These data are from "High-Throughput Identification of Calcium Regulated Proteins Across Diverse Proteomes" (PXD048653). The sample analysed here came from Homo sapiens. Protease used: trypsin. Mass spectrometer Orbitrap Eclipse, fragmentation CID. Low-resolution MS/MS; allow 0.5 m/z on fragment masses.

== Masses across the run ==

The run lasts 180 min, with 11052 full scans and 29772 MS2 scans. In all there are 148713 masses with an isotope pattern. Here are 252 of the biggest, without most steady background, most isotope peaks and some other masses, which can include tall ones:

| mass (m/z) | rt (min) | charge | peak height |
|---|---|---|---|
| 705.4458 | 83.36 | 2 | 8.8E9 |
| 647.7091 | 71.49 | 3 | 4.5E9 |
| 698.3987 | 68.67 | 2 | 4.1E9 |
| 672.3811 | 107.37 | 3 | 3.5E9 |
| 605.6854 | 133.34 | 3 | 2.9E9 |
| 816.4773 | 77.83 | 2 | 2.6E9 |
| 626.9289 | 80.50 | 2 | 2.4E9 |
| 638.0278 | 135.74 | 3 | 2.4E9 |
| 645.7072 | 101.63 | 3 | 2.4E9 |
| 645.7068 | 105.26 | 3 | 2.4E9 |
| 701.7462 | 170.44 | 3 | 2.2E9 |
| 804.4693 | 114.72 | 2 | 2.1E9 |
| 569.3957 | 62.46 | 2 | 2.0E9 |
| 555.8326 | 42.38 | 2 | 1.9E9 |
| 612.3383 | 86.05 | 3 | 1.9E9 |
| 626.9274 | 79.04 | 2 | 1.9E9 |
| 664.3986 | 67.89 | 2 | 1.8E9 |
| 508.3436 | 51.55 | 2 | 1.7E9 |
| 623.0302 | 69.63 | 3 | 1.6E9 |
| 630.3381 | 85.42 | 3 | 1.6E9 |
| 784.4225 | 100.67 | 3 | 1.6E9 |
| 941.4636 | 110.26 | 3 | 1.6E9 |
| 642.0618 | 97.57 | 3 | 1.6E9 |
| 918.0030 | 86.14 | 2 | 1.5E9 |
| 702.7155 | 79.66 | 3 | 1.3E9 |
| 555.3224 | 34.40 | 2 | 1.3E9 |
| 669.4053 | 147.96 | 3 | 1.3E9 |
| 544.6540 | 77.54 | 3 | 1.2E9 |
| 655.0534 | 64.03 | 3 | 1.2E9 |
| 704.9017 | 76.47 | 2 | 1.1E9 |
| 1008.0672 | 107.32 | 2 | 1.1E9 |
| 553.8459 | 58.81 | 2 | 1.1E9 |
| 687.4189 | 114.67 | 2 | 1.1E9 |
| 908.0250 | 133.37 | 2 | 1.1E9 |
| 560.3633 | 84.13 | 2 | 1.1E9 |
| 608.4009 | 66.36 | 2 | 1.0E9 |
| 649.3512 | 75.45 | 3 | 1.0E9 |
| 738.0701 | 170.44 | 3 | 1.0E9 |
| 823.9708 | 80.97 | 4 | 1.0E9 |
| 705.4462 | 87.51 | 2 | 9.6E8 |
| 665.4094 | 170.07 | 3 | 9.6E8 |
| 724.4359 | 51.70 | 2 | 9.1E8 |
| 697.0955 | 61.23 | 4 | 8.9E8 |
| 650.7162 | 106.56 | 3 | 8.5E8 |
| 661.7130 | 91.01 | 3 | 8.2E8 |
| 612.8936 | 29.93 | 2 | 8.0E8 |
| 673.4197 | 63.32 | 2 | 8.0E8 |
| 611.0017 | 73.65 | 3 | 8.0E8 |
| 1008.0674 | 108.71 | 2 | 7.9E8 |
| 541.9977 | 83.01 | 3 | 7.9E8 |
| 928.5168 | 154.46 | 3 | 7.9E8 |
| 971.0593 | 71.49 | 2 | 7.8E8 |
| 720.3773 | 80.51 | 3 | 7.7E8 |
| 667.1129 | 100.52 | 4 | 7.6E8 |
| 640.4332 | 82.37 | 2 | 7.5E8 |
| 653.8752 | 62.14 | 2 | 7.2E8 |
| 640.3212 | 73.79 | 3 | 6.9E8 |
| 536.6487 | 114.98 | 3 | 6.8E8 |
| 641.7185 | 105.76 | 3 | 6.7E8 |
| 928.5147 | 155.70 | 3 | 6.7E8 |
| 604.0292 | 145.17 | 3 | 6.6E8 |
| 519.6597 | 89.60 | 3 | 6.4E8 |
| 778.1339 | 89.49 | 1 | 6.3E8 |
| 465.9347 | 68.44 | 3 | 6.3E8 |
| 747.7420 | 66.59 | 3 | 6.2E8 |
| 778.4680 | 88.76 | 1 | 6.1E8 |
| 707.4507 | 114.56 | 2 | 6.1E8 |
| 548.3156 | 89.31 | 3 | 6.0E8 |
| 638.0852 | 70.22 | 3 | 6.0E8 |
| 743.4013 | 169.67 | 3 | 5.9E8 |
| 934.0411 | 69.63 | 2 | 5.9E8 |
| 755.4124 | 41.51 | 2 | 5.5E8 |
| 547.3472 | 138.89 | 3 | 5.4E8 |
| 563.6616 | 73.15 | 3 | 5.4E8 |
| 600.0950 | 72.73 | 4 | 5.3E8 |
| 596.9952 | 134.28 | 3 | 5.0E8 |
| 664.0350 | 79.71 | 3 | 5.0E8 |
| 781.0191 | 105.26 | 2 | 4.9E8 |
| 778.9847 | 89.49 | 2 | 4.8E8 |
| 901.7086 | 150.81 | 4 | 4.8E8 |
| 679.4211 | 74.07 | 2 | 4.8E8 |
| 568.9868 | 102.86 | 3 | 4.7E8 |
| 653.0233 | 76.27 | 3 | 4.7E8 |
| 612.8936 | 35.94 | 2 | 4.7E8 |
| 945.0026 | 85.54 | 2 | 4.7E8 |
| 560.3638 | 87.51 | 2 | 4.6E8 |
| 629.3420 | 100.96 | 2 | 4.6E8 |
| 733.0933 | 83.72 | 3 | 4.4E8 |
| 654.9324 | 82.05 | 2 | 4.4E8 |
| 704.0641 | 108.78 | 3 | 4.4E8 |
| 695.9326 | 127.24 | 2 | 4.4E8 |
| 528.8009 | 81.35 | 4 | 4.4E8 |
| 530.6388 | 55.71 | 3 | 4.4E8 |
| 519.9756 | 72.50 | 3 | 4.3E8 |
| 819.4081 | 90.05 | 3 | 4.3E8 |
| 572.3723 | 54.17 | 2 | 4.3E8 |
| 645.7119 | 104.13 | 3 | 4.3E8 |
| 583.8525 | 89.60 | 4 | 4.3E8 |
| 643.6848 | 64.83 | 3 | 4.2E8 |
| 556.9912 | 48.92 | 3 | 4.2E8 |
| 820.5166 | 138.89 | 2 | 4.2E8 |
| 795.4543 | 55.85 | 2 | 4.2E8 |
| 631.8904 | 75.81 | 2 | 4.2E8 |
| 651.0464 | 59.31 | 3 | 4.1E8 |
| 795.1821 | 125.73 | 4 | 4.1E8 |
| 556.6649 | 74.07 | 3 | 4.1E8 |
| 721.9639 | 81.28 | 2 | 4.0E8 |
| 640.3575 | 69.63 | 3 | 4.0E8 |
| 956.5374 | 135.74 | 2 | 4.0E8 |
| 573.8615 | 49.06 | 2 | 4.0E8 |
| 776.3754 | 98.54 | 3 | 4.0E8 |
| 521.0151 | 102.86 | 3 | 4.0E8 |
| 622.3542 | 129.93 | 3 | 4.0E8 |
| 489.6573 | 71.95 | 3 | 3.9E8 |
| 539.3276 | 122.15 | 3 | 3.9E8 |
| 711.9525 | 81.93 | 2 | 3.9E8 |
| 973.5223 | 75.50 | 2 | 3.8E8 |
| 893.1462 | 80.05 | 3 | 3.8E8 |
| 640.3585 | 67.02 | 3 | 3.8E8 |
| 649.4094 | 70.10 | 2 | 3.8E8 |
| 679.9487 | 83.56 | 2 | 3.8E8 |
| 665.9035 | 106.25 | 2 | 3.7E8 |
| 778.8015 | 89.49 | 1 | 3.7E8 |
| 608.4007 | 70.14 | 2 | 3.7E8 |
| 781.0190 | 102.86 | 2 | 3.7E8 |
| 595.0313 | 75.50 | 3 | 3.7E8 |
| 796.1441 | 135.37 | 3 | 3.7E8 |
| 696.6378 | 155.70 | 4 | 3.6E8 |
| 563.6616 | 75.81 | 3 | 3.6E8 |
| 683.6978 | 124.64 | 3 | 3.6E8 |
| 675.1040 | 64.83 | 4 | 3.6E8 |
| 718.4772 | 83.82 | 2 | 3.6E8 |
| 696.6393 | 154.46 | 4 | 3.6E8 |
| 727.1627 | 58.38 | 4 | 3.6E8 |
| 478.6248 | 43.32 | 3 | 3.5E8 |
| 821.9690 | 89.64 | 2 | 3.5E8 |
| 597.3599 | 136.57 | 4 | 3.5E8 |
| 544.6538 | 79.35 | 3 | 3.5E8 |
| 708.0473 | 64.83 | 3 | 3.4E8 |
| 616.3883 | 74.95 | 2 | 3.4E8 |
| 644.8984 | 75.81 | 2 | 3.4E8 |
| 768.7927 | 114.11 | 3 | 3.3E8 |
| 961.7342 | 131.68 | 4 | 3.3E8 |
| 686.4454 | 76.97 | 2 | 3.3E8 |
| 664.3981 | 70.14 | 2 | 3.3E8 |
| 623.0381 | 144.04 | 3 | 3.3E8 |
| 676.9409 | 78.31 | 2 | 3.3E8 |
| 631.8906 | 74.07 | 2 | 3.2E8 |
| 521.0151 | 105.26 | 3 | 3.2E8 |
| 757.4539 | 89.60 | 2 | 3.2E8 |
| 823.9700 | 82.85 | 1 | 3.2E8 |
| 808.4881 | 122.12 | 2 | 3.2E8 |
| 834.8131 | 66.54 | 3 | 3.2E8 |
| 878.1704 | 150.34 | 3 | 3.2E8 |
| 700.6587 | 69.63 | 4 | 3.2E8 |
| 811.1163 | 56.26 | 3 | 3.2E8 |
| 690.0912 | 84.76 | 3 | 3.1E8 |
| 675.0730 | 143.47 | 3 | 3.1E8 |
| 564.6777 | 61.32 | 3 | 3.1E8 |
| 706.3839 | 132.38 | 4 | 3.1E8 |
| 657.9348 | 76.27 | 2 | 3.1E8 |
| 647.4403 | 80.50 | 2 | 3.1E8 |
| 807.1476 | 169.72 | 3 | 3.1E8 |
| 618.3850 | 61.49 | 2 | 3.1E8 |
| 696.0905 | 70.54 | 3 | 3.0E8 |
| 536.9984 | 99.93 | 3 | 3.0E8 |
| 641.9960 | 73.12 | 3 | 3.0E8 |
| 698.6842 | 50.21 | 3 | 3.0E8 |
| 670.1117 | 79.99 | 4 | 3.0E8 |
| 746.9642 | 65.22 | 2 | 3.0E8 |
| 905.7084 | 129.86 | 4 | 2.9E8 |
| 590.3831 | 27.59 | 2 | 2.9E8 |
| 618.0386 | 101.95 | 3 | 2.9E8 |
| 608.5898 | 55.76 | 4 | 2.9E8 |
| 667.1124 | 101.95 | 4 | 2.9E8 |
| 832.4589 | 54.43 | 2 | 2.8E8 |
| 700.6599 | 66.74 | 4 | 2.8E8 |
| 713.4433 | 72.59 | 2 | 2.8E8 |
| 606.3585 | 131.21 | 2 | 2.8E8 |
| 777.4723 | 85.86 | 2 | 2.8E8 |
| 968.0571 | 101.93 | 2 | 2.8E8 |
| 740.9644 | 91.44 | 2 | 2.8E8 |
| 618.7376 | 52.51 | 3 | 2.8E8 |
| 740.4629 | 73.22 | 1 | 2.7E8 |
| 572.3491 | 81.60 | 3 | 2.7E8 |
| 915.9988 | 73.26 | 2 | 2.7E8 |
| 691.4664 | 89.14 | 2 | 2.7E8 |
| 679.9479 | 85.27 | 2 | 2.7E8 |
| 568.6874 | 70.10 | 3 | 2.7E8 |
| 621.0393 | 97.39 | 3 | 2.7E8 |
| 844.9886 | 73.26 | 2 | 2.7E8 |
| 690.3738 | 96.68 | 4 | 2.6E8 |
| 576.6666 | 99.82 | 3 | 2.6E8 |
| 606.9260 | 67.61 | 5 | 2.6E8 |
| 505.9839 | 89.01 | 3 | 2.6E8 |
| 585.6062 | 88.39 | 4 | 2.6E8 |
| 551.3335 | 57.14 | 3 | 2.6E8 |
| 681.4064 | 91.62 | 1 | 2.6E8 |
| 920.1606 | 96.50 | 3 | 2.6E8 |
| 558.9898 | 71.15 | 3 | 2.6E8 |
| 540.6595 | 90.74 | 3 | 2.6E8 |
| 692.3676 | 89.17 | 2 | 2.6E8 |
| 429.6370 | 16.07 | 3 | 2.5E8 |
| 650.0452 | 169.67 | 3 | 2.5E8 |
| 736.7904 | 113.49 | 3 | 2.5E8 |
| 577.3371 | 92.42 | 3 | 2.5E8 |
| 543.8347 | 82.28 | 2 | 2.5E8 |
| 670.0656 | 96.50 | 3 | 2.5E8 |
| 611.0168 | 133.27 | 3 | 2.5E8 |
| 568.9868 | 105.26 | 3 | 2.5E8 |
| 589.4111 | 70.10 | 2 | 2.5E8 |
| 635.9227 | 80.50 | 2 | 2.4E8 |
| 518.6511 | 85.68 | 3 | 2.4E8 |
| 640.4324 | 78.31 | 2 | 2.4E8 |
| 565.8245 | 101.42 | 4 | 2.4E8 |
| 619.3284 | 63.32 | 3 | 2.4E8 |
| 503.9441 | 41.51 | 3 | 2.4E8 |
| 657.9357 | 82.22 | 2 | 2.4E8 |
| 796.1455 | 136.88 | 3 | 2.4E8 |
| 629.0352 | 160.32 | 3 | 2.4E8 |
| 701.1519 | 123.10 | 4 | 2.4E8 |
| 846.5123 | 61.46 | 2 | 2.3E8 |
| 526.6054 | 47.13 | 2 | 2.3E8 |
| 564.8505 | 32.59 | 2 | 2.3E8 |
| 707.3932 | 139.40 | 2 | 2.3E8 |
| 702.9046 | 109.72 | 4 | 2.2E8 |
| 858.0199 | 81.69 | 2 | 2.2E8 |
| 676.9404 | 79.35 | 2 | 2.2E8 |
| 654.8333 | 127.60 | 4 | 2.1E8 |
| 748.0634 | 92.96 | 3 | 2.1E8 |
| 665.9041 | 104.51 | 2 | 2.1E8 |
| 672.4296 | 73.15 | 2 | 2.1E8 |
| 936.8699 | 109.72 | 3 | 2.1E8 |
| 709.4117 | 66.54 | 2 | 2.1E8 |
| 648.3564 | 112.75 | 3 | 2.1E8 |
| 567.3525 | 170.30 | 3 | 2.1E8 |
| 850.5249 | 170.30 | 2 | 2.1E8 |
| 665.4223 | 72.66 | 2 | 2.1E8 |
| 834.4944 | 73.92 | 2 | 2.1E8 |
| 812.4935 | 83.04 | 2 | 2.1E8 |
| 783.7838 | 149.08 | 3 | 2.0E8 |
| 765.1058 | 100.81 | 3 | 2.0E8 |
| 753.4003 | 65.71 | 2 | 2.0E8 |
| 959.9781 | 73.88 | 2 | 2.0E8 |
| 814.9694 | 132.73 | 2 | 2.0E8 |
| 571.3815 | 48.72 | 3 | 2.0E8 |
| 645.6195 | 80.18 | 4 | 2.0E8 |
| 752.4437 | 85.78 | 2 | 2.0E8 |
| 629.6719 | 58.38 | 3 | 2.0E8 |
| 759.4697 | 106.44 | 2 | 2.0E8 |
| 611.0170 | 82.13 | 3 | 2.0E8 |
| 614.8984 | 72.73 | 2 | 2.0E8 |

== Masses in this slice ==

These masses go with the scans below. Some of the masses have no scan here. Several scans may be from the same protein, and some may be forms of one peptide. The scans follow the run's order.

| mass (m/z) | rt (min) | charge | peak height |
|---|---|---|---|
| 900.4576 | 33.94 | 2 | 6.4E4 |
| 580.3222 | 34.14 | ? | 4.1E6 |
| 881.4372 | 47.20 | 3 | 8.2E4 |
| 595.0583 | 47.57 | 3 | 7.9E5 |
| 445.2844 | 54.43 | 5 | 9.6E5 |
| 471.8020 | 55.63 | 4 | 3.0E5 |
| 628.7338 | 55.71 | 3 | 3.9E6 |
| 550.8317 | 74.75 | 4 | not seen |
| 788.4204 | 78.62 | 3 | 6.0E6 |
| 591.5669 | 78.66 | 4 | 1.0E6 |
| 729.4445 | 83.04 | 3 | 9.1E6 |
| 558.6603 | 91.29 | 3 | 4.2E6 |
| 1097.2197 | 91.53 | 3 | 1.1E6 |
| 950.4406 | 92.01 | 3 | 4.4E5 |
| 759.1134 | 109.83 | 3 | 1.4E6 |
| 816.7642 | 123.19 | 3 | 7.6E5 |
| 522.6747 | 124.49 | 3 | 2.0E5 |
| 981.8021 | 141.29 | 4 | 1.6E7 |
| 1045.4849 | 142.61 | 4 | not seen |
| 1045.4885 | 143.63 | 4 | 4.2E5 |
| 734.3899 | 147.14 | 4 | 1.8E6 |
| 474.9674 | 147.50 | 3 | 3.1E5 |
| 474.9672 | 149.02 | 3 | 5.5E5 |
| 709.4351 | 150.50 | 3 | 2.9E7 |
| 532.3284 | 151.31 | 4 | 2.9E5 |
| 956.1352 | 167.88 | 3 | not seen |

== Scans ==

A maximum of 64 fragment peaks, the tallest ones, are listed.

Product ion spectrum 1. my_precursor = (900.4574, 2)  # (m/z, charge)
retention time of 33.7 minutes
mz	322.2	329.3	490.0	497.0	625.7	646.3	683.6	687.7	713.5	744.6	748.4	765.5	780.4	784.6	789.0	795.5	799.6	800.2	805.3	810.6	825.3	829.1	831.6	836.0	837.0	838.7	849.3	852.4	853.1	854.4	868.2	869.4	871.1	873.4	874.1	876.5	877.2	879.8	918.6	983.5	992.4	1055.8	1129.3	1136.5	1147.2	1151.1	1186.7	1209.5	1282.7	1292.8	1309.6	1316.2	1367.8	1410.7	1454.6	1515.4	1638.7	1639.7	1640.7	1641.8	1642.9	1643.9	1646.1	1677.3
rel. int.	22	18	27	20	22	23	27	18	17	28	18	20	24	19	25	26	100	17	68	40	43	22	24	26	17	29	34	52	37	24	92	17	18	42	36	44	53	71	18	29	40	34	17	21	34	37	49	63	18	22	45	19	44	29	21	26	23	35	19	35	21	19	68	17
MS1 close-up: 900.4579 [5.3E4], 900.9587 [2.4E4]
ID: (tmtpro)-QGTPEYSLETSAGR
Est. probability: 90%
Lower-ranked matches: none close
Source protein: Homeobox protein Hox-B9 (HOXB9, P17482)
What each peak is:
1209.5,y11
1309.6,b9
1367.8,y13
1410.7,b10
983.5,y9
800.2,b5-NH3

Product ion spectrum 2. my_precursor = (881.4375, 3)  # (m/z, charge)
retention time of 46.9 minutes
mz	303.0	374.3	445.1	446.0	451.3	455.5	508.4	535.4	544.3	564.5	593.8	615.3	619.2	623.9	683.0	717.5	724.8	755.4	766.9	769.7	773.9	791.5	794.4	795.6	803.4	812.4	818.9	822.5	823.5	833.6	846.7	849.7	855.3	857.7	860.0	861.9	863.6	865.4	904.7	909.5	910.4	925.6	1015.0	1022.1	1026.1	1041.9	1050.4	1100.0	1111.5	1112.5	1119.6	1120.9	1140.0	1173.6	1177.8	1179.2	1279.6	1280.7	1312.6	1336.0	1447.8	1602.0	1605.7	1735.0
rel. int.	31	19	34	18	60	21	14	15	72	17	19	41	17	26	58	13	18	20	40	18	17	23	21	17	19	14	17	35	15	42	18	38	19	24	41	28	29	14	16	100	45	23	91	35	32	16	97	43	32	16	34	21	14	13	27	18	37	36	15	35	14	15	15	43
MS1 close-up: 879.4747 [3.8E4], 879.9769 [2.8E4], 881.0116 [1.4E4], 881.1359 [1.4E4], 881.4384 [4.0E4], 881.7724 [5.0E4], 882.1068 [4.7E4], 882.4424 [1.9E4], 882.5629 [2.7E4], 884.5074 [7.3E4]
ID: (ac)-MEAAVAPGRDAPAPAASQPSGC(cam)GK(tmtpro)
Est. probability: 99%
Lower-ranked matches: none close
Source protein: Selenocysteine lyase (SCLY, Q96I15)
What each peak is:
909.5,y6
1050.4,y19++
1015.0,y18++
544.3,b5
451.3,y1
910.4,y6 M+1
1100.0,y20++
615.3,b6
1279.6,b13
1280.7,b13 M+1
445.1,b4
1111.5,b11
303.0,b2
925.6,b9
455.5,y6++
794.4,y5-H2O or b17-H2O++
374.3,b3
803.4,b17++
724.8,b15++
1112.5,b11 M+1
1605.7,b17
508.4,y2
1447.8,b15
812.4,y5

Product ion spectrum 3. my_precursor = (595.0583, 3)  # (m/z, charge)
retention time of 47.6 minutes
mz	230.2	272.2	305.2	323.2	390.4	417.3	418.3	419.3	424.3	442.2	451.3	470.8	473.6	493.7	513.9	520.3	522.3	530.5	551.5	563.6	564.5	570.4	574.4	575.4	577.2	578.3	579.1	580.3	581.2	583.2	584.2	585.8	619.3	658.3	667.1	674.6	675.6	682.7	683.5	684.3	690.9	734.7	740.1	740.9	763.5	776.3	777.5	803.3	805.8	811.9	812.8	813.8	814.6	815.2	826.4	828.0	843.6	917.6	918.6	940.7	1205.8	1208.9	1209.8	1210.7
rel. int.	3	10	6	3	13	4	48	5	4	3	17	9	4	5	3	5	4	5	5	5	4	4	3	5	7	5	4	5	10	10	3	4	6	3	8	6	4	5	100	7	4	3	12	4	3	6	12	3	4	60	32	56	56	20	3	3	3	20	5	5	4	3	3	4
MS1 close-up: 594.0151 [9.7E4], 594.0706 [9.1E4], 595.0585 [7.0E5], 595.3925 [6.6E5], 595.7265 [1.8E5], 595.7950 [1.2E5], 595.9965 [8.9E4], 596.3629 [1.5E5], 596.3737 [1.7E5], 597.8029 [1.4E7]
ID: (tmtpro)-IPTQVGK(tmtpro)K(tmtpro)
Est. probability: 99%
Lower-ranked matches: none close
Source protein: Rab11 family-interacting protein 1 (RAB11FIP1, Q6WKZ4)
What each peak is:
683.5,y7++
418.3,b1
451.3,y1
390.4,a1 or y5+++
470.8,y3++
667.1,b7++
940.7,y3
520.3,y4++
419.3,b1 M+1
843.6,b5

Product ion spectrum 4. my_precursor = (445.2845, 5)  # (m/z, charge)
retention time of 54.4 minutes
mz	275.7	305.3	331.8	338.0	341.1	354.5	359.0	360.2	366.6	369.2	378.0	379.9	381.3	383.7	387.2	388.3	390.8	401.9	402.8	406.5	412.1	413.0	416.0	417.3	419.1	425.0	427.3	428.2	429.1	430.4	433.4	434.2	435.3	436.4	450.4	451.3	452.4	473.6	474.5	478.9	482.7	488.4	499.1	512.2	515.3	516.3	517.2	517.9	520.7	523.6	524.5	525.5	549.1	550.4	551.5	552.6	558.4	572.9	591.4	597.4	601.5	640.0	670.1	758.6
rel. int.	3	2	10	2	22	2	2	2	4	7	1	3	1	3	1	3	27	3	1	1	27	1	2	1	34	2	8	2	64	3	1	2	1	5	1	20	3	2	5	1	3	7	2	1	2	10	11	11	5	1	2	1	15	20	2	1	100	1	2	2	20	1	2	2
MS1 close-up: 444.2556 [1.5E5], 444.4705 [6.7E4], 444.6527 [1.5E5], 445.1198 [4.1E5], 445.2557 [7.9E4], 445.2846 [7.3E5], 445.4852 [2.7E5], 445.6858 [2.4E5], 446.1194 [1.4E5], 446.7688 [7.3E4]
ID: (tmtpro)-K(tmtpro)FHGDRIPIVK(tmtpro)
Est. probability: 85%
Lower-ranked matches: none close
Source protein: Beta-1,3-glucosyltransferase (B3GLCT, Q6Y288)
What each peak is:
558.4,b9+++
601.5,y8++
550.4,y2
451.3,y1
275.7,y2++
452.4,y1 M+1
551.5,y2 M+1

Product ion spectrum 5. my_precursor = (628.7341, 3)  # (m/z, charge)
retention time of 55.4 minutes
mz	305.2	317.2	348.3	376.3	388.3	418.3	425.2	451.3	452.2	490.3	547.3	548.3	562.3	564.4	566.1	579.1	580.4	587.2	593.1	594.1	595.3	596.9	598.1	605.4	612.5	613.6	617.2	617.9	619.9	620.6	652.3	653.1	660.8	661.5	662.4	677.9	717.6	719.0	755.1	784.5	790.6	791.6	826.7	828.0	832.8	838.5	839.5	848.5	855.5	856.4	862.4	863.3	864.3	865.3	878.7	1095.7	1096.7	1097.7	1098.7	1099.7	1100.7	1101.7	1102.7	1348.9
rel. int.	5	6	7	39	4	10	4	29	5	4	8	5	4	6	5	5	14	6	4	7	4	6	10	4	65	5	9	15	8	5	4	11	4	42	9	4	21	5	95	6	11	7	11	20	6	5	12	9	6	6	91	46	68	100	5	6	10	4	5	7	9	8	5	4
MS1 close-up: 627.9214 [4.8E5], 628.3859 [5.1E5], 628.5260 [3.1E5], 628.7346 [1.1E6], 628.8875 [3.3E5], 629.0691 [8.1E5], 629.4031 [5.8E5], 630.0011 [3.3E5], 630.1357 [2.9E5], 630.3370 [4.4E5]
ID: (tmtpro)-APGGGFK(tmtpro)PIK(tmtpro)
Est. probability: 99%
Lower-ranked matches: none close
Source protein: SH2 domain-containing adapter protein B (SHB, Q15464)
What each peak is:
755.1,y9++
612.5,b7++
661.5,y3
376.3,b1
451.3,y1
717.6,b9++
662.4,y3 M+1
547.3,y2-NH3 or y4++
348.3,a1
587.2,b4
564.4,y2
452.2,y1 M+1
660.8,b8++
677.9,y7++

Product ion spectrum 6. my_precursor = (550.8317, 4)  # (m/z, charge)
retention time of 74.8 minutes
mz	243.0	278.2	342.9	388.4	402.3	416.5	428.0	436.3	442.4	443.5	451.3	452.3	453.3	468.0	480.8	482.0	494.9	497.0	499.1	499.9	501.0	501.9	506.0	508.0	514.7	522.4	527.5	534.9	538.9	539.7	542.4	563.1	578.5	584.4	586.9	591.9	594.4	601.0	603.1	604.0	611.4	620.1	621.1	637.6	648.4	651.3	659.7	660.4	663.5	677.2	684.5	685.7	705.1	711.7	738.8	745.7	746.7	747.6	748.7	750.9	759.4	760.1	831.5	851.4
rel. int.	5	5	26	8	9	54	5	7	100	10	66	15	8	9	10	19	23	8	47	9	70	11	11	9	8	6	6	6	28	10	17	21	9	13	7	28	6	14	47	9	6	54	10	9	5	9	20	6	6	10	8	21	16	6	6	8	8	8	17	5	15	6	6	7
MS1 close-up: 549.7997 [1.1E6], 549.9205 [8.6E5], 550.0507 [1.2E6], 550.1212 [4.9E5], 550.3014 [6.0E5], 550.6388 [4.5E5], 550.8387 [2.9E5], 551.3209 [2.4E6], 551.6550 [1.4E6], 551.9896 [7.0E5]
ID: (tmtpro)-HLEFMNQLK(tmtpro)K(tmtpro)
Est. probability: 99%
Lower-ranked matches: none close
Source protein: Kinesin light chain 1 (KLC1, Q07866)
What each peak is:
442.4,b1 or y2++
451.3,y1
416.5,b4++
620.1,y5++
499.1,y3++
603.1,b7++
538.9,b6++
342.9,b3++
563.1,y4++
685.7,y6++
659.7,b8++
482.0,b5++
452.3,y1 M+1
759.4,y7++
684.5,b3
831.5,b4
278.2,b2++

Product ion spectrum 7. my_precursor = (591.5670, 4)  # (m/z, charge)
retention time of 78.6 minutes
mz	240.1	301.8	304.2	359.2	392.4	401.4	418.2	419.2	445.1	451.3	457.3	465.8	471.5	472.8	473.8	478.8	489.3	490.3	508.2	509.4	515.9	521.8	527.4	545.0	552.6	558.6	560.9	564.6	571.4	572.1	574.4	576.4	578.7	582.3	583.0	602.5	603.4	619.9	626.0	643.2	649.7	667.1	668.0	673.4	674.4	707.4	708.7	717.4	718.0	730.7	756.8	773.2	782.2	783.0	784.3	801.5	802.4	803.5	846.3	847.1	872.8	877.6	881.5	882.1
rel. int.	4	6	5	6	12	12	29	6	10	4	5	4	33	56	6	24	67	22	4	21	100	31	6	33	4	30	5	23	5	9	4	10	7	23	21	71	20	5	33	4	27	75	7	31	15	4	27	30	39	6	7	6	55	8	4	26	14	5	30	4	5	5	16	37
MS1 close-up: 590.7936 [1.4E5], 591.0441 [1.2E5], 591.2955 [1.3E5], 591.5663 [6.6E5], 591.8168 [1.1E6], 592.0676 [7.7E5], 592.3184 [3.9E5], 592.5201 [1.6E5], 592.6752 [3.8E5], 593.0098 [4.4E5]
ID: (tmtpro)-GFK(tmtpro)FDETEQALANER
Est. probability: 99%
Lower-ranked matches: none close
Source protein: Probable ATP-dependent RNA helicase DDX46 (DDX46, Q7L014)
What each peak is:
667.1,b6++
602.5,y5
489.3,y4
782.2,b8++
471.5,b3++
545.0,b4++
673.4,y6
717.4,b7++
846.3,b9++
418.2,y3
801.5,y7
490.3,y4 M+1
509.4,b2
603.4,y5 M+1
881.5,b10++
674.4,y6 M+1
802.4,y7 M+1
392.4,y7-H2O++
401.4,y7++
419.2,y3 M+1
301.8,y5++
304.2,y2
465.8,y8++

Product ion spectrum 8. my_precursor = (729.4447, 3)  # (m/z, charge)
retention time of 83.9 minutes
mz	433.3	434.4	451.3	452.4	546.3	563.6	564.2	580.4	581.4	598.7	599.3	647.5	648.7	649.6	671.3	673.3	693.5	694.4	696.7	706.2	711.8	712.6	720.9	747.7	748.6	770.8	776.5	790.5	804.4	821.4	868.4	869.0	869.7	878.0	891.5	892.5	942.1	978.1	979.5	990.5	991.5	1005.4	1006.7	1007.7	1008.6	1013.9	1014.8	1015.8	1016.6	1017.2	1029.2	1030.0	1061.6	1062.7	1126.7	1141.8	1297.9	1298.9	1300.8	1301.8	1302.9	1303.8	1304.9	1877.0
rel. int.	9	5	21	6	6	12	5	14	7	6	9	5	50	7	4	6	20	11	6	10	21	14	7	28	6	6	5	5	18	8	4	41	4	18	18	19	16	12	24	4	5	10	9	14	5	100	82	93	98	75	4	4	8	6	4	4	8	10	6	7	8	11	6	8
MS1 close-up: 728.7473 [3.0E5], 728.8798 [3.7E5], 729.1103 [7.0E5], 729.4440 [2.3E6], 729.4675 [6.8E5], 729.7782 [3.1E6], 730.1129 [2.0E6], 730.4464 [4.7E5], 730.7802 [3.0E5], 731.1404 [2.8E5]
ID: (tmtpro)-QLTEDVAK(tmtpro)LEK(tmtpro)
Est. probability: 99%
Lower-ranked matches: none close
Source protein: Deubiquitinase OTUD6B (OTUD6B, Q8N6M0)
What each peak is:
648.7,y6++
747.7,b8++
451.3,y1
693.5,y3
891.5,b5
804.4,b9++
580.4,y2
563.6,y4++
694.4,y3 M+1
706.2,y7++
433.3,b1
599.3,y5++
821.4,y9++
1061.6,b7
581.4,y2 M+1
546.3,b2
770.8,y8++
1062.7,b7 M+1
452.4,y1 M+1
776.5,b4
647.5,b3
990.5,b6

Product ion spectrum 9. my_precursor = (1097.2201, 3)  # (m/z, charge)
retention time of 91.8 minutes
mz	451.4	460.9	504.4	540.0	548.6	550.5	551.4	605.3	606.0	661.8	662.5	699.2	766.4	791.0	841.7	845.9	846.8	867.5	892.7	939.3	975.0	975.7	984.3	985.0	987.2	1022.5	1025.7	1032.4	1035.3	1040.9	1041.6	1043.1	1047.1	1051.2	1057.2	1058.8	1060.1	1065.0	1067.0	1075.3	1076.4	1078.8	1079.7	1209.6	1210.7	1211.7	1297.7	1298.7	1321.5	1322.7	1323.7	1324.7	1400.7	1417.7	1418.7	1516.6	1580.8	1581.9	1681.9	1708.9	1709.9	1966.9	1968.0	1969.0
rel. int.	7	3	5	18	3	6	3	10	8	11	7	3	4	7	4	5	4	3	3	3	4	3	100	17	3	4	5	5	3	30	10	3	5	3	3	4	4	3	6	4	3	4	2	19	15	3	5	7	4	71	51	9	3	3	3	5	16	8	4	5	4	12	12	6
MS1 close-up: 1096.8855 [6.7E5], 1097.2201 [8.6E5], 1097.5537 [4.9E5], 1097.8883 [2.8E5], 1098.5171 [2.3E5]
ID: (tmtpro)-DSGSDTASAIIPSTTPSVDSDDESVVK(tmtpro) with an M+1 precursor
Est. probability: 90%
Lower-ranked matches: none close
Source protein: Rab11 family-interacting protein 1 (RAB11FIP1, Q6WKZ4)
What each peak is:
984.3,y16++
1322.7,b11
1323.7,b11 M+1
1040.9,y17++
1209.6,b10
1580.8,y12
1210.7,b10 M+1
1966.9,y16
1968.0,y16 M+1
661.8,b11++
605.3,b10++
1581.9,y12 M+1
451.4,y1
791.0,y12++
550.5,y2
1297.7,y9
1708.9,b15
841.7,y13++
1681.9,y13
766.4,b5
975.0,y16-H2O++
1709.9,b15 M+1
867.5,b6

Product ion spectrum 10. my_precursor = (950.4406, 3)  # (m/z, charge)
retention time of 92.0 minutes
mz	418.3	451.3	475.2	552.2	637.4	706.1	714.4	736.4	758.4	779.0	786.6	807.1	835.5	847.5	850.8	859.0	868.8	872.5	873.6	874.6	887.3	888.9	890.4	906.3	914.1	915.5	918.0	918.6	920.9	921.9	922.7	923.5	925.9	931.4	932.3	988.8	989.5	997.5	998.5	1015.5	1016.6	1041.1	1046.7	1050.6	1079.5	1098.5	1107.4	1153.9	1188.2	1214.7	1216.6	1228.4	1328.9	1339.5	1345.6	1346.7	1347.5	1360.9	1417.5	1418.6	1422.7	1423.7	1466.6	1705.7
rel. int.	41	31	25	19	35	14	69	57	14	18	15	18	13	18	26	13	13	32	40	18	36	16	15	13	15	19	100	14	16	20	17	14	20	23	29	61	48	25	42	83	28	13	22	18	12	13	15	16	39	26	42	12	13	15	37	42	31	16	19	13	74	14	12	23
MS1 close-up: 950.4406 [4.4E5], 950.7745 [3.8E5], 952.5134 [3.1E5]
ID: (tmtpro)-LPQDDDRPADEYDQPWEWNR
Est. probability: 99%
Lower-ranked matches: none close
Source protein: SH2 domain-containing adapter protein B (SHB, Q15464)
What each peak is:
918.0,b13++
1015.5,y7
1422.7,y10
714.4,b10++
988.8,y15++
736.4,y17+++
1216.6,y19++
418.3,b1
873.6,b5
1188.2,b17++
887.3,y6
1016.6,y7 M+1
475.2,y3
997.5,y7-H2O
931.4,y14++
1705.7,y13
1046.7,y16++
779.0,b11++
874.6,b5 M+1
1423.7,y10 M+1
758.4,b4

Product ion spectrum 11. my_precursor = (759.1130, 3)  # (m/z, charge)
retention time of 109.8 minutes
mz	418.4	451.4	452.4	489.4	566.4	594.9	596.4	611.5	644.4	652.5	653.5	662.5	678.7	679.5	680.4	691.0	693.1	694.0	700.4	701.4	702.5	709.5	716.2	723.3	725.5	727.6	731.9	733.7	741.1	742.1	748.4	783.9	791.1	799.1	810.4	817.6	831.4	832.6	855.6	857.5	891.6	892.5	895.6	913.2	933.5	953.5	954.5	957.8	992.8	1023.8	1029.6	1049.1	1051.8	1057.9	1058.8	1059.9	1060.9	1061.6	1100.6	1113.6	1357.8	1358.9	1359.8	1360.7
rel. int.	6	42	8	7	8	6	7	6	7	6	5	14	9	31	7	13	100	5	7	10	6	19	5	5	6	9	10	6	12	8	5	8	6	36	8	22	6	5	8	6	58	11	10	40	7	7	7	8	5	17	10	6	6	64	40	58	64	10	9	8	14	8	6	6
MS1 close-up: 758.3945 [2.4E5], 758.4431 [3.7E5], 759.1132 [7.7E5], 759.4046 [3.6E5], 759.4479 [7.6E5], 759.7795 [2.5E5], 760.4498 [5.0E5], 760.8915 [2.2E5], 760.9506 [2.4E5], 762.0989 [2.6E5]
ID: (tmtpro)-GSFLWGK(tmtpro)PDLDK(tmtpro)
Est. probability: 99%
Lower-ranked matches: none close
Source protein: DNA excision repair protein ERCC-5 (ERCC5, P28715)
What each peak is:
693.1,b7++
891.6,y5
451.4,y1
913.2,b11++
799.1,b9++
679.5,y3
709.5,b4
662.5,y6++ or y3-NH3
691.0,y7++
892.5,y5 M+1
895.6,b5
452.4,y1 M+1
855.6,b10++
957.8,y11++
783.9,y8++
566.4,y2
596.4,b3
680.4,y3 M+1

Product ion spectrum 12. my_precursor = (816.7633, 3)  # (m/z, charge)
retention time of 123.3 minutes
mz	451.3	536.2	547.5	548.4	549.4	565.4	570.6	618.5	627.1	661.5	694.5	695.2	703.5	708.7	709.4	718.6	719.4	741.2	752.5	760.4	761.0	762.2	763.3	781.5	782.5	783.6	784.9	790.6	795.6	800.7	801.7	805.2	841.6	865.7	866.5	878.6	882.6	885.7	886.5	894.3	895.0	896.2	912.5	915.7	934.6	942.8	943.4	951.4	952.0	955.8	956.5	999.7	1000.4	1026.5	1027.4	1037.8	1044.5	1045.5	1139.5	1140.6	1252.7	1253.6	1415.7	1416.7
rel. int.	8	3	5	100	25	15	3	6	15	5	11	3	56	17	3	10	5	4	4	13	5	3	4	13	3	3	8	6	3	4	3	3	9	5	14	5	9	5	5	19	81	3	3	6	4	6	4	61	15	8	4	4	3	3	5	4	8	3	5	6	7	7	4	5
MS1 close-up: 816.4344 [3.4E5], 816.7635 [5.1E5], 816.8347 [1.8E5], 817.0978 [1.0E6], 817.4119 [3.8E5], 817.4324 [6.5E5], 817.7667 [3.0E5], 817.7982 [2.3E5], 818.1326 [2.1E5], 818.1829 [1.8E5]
ID: (tmtpro)-AC(cam)ENSC(cam)ILYSDLGLPK(tmtpro)
Est. probability: 99%
Lower-ranked matches: none close
Source protein: Protein BTG3 (BTG3, Q14201)
What each peak is:
548.4,y2
951.4,b14++
549.4,y2 M+1
894.3,b13++
708.7,b9++
627.1,b8++
866.5,b5
718.6,y4
451.3,y1
1252.7,b8
719.4,y4 M+1
1139.5,b7
661.5,y3
1415.7,b9
536.2,b2
1026.5,b6

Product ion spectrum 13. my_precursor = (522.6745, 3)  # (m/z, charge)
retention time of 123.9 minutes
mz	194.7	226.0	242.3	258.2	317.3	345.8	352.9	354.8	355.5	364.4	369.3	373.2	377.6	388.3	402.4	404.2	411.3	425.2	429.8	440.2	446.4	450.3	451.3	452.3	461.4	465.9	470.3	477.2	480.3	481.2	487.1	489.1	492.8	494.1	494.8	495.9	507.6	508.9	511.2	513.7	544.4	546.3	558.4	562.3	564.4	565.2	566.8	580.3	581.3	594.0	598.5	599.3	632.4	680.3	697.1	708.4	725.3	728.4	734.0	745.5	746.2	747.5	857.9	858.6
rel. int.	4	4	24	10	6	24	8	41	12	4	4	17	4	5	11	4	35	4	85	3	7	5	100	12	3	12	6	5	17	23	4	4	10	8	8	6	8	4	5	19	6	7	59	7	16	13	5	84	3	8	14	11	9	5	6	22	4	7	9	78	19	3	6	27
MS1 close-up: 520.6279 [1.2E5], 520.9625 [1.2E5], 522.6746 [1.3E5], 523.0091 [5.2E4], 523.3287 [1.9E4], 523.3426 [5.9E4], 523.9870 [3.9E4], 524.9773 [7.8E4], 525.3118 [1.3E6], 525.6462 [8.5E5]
ID: (tmtpro)-LTLILQEK(tmtpro)
Est. probability: 98%
Lower-ranked matches: none close
Source protein: Protein BTG3 (BTG3, Q14201)
What each peak is:
451.3,y1
429.8,b5++
580.3,y2
745.5,b4
558.4,b7++
354.8,y3++
411.3,y4++
858.6,b5
708.4,y3
373.2,b4++
452.3,y1 M+1
402.4,y4-H2O++
632.4,b3
494.1,b6++
562.3,y2-H2O
581.3,y2 M+1

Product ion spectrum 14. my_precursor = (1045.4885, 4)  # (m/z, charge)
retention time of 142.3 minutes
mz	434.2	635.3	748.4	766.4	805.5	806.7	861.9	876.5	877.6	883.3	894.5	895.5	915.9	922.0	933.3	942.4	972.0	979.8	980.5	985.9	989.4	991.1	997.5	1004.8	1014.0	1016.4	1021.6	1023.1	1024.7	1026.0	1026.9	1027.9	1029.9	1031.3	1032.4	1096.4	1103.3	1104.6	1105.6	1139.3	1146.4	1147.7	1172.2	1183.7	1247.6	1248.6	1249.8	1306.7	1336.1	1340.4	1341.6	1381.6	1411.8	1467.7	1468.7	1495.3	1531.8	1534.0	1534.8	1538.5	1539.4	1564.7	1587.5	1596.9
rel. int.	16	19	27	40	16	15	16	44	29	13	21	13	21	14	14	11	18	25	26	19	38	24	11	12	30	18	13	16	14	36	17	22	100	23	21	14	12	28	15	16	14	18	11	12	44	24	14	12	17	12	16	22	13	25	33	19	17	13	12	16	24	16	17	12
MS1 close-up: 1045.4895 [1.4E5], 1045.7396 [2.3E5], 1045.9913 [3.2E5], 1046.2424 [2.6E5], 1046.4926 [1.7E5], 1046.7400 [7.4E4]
ID: not identified

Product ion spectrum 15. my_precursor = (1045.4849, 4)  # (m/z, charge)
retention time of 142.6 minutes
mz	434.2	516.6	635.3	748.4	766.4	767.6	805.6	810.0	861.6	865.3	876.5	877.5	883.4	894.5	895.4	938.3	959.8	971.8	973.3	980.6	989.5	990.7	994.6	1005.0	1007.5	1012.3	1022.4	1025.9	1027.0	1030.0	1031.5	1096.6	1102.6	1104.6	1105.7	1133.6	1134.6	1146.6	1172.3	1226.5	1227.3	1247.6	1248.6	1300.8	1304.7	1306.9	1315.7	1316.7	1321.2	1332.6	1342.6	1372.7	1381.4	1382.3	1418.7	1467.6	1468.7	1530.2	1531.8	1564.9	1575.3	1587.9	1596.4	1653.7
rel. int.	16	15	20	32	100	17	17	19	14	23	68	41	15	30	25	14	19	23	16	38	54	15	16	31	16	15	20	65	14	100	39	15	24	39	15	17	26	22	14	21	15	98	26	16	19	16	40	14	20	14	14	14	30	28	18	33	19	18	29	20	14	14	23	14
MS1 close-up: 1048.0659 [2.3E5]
ID: (tmtpro)-EGSGIGAIDSNLDW(diox)SHNFTNM(ox)LGYTDHQFTELTR
Est. probability: 85%
Lower-ranked matches: none close
Source protein: Citrate synthase, mitochondrial (CS, O75390)
What each peak is:
766.4,y6
1247.6,y10
876.5,b7
1025.9,y25+++
989.5,b8
877.5,b7 M+1
1104.6,b9
1031.5,y8
1467.6,y12
748.4,b5
1381.4,y22++
894.5,y7
1248.6,y10 M+1
1102.6,y18++
1146.6,y9
1226.5,b20++
635.3,b4
1468.7,y12 M+1
1418.7,b12
805.6,b6
767.6,y6 M+1
434.2,b1
1105.7,b9 M+1
990.7,b8 M+1

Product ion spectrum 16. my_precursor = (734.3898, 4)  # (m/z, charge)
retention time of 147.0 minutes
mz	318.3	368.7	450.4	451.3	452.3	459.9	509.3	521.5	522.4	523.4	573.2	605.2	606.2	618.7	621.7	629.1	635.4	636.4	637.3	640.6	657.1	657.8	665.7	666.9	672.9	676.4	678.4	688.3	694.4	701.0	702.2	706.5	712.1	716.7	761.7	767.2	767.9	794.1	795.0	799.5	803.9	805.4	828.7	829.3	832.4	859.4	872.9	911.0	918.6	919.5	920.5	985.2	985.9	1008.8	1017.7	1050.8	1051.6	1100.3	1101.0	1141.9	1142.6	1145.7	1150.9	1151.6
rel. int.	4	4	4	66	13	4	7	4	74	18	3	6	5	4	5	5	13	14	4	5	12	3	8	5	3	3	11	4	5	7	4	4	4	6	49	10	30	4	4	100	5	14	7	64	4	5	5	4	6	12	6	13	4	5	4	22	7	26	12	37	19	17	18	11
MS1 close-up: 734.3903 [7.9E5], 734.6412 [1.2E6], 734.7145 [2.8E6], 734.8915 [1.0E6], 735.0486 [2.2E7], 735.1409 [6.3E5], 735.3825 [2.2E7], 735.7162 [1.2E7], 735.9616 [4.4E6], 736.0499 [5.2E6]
ID: (tmtpro)-VTMPGEPVDVAC(cam)GVDHMVTLAK(tmtpro)
Est. probability: 99%
Lower-ranked matches: none close
Source protein: RCC1-like G exchanging factor-like protein (RCC1L, Q96I51)
What each peak is:
522.4,y2
451.3,y1
767.9,y11++
1100.3,b18++
1050.8,b17++
523.4,y2 M+1
1150.9,b19++
636.4,b3
452.3,y1 M+1
635.4,y3
985.2,b16++
919.5,b6
767.2,y19+++
665.7,b10++
701.0,b11++
920.5,b6 M+1
637.3,b3 M+1
368.7,y4++

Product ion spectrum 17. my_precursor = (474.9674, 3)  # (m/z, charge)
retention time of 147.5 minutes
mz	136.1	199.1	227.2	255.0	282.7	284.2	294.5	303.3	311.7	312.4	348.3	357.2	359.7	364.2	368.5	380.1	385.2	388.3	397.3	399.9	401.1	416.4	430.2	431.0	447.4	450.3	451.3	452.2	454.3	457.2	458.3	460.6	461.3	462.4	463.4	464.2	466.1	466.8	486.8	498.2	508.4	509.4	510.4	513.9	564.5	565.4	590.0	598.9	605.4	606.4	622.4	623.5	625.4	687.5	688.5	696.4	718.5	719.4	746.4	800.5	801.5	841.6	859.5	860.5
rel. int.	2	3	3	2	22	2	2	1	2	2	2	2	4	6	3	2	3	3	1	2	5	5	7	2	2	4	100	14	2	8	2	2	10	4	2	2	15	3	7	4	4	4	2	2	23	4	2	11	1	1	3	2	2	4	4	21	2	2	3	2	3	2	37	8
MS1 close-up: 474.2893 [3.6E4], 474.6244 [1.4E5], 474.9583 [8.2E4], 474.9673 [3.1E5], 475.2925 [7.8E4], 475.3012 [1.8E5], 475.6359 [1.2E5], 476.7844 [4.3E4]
ID: ILGLLDAYLK(tmtpro)
Est. probability: 99%
Lower-ranked matches: none close
Source protein: Elongation factor 1-gamma (EEF1G, P26641)
What each peak is:
451.3,y1
859.5,b8
564.5,y2
282.7,y2++
696.4,b7
452.2,y1 M+1
598.9,y8++
860.5,b8 M+1
457.2,y5++
486.8,b9++
430.2,b8++
565.4,y2 M+1
227.2,b2
136.1,imm Y
513.9,y6++
625.4,b6

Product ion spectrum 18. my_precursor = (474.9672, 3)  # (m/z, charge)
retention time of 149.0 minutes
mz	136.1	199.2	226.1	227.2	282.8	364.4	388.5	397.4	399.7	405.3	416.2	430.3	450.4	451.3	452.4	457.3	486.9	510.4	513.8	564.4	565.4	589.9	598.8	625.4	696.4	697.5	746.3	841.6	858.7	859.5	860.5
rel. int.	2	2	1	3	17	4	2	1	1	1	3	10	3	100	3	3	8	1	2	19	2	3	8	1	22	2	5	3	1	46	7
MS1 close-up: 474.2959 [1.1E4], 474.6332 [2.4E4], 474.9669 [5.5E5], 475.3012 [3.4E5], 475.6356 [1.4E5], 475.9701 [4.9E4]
The same precursor as scan 17, but 2 min later. Shared peaks include scan 17's b8, b8++, b9++, y1, y2, y2++, y5++ and y8++.
ID: ILGLLDAYLK(tmtpro)
Est. probability: 99%
Lower-ranked matches: none close
Source protein: Elongation factor 1-gamma (EEF1G, P26641)
What each peak is:
451.3,y1
859.5,b8
696.4,b7
564.4,y2
282.8,y2++
430.3,b8++
598.8,y8++
486.9,b9++
860.5,b8 M+1
364.4,y3++
452.4,y1 M+1
589.9,y8-H2O++
841.6,b8-H2O
227.2,b2
457.3,y5++
697.5,b7 M+1
199.2,a2
565.4,y2 M+1
136.1,imm Y
625.4,b6
510.4,b5

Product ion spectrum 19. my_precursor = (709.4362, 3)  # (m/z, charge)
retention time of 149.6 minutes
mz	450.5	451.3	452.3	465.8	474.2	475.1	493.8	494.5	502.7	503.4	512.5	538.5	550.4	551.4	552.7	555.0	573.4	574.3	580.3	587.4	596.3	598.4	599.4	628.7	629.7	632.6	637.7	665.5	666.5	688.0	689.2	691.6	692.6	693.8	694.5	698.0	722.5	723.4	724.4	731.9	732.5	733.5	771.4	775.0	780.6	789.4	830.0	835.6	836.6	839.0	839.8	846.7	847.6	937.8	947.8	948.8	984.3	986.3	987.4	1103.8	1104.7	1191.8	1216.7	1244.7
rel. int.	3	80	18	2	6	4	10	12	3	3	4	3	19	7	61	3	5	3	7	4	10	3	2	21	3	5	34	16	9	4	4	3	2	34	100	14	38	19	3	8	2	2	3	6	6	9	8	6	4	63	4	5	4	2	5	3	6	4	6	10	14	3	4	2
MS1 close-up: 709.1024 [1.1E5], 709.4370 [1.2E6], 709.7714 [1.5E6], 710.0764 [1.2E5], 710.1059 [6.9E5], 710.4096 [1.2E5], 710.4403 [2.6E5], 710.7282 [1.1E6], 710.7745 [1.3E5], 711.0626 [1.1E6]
ID: (tmtpro)-TILTLTGVSTLGDVK(tmtpro)
Est. probability: 99%
Lower-ranked matches: none close
Source protein: Glycerol-3-phosphate phosphatase (PGP, A6NDG6)
What each peak is:
451.3,y1
552.7,b8++
722.5,y4
693.8,b11-H2O++
637.7,b10-H2O++
723.4,y4 M+1
550.4,y2
452.3,y1 M+1
665.5,y3
1104.7,y8-H2O
493.8,b7-H2O++
1103.8,b8
596.3,b9++
666.5,y3 M+1
789.4,b13++
551.4,y2 M+1
835.6,y5
947.8,b6
846.7,b5
512.5,y7++
948.8,b6 M+1

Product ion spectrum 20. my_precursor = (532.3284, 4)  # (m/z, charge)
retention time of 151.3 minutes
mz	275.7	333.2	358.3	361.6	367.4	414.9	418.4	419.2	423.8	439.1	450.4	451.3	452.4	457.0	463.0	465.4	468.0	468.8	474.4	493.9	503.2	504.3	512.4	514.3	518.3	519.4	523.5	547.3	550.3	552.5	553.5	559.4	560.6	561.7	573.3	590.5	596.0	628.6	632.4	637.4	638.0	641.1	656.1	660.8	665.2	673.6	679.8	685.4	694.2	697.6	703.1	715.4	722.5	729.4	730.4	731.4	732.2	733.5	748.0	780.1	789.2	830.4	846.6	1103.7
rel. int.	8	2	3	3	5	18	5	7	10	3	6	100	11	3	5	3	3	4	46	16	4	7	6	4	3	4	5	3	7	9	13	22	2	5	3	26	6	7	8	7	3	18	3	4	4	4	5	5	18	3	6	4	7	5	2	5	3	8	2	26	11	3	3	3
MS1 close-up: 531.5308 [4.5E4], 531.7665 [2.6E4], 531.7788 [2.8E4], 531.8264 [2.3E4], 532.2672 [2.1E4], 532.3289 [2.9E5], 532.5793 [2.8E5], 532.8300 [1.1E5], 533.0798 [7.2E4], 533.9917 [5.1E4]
The same neutral mass as scan 19, in a different charge state, but 2 min later. Recurring here: that scan's b5, b8, b8++, b13++, y1 and y7++.
ID: (tmtpro)-TILTLTGVSTLGDVK(tmtpro)
Est. probability: 99%
Lower-ranked matches: none close
Source protein: Glycerol-3-phosphate phosphatase (PGP, A6NDG6)
What each peak is:
451.3,y1
474.4,b6++
780.1,b13-H2O++
590.5,y9++
641.1,y10++
694.2,b11-H2O++
493.9,b7-H2O++
452.4,y1 M+1
789.2,b13++
423.8,b5++
552.5,b8++
632.4,b3
733.5,b4
512.4,y7++
519.4,b2
715.4,b4-H2O
1103.7,b8
846.6,b5
748.0,y12++

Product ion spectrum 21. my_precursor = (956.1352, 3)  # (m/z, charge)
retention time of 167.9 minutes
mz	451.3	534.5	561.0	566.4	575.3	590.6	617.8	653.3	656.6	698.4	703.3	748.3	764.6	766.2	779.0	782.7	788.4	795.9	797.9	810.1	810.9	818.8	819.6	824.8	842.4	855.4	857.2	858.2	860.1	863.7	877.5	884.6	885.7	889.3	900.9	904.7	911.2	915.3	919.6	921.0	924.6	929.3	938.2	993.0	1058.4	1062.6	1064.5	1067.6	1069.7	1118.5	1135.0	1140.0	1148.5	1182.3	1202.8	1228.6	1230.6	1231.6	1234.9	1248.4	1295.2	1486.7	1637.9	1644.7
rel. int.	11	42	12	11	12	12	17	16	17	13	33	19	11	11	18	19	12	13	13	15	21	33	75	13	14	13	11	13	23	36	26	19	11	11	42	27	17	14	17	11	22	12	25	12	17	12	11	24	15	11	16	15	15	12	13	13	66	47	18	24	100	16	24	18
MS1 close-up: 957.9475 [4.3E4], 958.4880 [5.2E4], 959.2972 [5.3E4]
ID: (tmtpro)-SWGGYVLYPQVM(ox)EFWQGQTNR
Est. probability: 90%
Lower-ranked matches: none close
Source protein: Pyridoxine-5'-phosphate oxidase (PNPO, Q9NVS9)
What each peak is:
1230.6,b8
1231.6,b8 M+1
534.5,b7++
900.9,y14++
818.8,y13++
703.3,y6
1067.6,b7
1148.5,y9-NH3
855.4,b5
575.3,y5
889.3,y7

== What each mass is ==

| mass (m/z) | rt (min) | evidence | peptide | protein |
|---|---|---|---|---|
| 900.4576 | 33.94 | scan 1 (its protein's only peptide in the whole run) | (tmtpro)-QGTPEYSLETSAGR | HOXB9 (rests on one peptide) |
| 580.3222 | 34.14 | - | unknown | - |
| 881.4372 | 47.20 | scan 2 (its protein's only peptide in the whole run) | (ac)-MEAAVAPGRDAPAPAASQPSGC(cam)GK(tmtpro) | SCLY (rests on one peptide) |
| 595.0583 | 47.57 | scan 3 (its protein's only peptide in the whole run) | (tmtpro)-IPTQVGK(tmtpro)K(tmtpro) | RAB11FIP1 (rests on one peptide) |
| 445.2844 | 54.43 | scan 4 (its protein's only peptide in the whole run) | (tmtpro)-K(tmtpro)FHGDRIPIVK(tmtpro) | B3GLCT (rests on one peptide) |
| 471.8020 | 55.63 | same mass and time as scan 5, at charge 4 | (tmtpro)-APGGGFK(tmtpro)PIK(tmtpro) | SHB |
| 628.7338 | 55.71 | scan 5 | (tmtpro)-APGGGFK(tmtpro)PIK(tmtpro) | SHB |
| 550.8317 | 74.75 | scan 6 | (tmtpro)-HLEFMNQLK(tmtpro)K(tmtpro) | KLC1 |
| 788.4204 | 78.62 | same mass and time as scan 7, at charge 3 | (tmtpro)-GFK(tmtpro)FDETEQALANER | DDX46 |
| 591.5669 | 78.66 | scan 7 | (tmtpro)-GFK(tmtpro)FDETEQALANER | DDX46 |
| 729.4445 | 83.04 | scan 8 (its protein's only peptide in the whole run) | (tmtpro)-QLTEDVAK(tmtpro)LEK(tmtpro) | OTUD6B (rests on one peptide) |
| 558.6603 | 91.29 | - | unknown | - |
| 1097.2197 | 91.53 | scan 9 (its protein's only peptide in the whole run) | (tmtpro)-DSGSDTASAIIPSTTPSVDSDDESVVK(tmtpro) with an M+1 precursor | RAB11FIP1 (rests on one peptide) |
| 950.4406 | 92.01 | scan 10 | (tmtpro)-LPQDDDRPADEYDQPWEWNR | SHB |
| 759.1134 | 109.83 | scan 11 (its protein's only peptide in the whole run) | (tmtpro)-GSFLWGK(tmtpro)PDLDK(tmtpro) | ERCC5 (rests on one peptide) |
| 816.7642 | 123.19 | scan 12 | (tmtpro)-AC(cam)ENSC(cam)ILYSDLGLPK(tmtpro) | BTG3 |
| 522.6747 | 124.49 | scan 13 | (tmtpro)-LTLILQEK(tmtpro) | BTG3 |
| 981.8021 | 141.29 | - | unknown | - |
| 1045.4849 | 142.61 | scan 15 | (tmtpro)-EGSGIGAIDSNLDW(diox)SHNFTNM(ox)LGYTDHQFTELTR | CS |
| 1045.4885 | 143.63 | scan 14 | unknown | - |
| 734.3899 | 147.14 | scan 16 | (tmtpro)-VTMPGEPVDVAC(cam)GVDHMVTLAK(tmtpro) | RCC1L |
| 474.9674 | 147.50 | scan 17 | ILGLLDAYLK(tmtpro) | EEF1G |
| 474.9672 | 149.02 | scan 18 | ILGLLDAYLK(tmtpro) | EEF1G |
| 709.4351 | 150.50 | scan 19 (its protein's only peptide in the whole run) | (tmtpro)-TILTLTGVSTLGDVK(tmtpro) | PGP (rests on one peptide) |
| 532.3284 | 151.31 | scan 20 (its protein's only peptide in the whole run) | (tmtpro)-TILTLTGVSTLGDVK(tmtpro) | PGP (rests on one peptide) |
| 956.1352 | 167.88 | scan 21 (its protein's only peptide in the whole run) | (tmtpro)-SWGGYVLYPQVM(ox)EFWQGQTNR | PNPO (rests on one peptide) |

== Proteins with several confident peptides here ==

- Scans 3 and 9: 2 peptides of Rab11 family-interacting protein 1 (RAB11FIP1, Q6WKZ4). These scans cover residues 183-209 and 1272-1279 of its 1283 residues.
- Scans 5 and 10: 2 peptides of SH2 domain-containing adapter protein B (SHB, Q15464). These scans cover residues 325-344 and 376-385 of its 509 residues.
- Scans 12 and 13: 2 peptides of Protein BTG3 (BTG3, Q14201). These scans cover residues 34-41 and 75-90 of its 252 residues.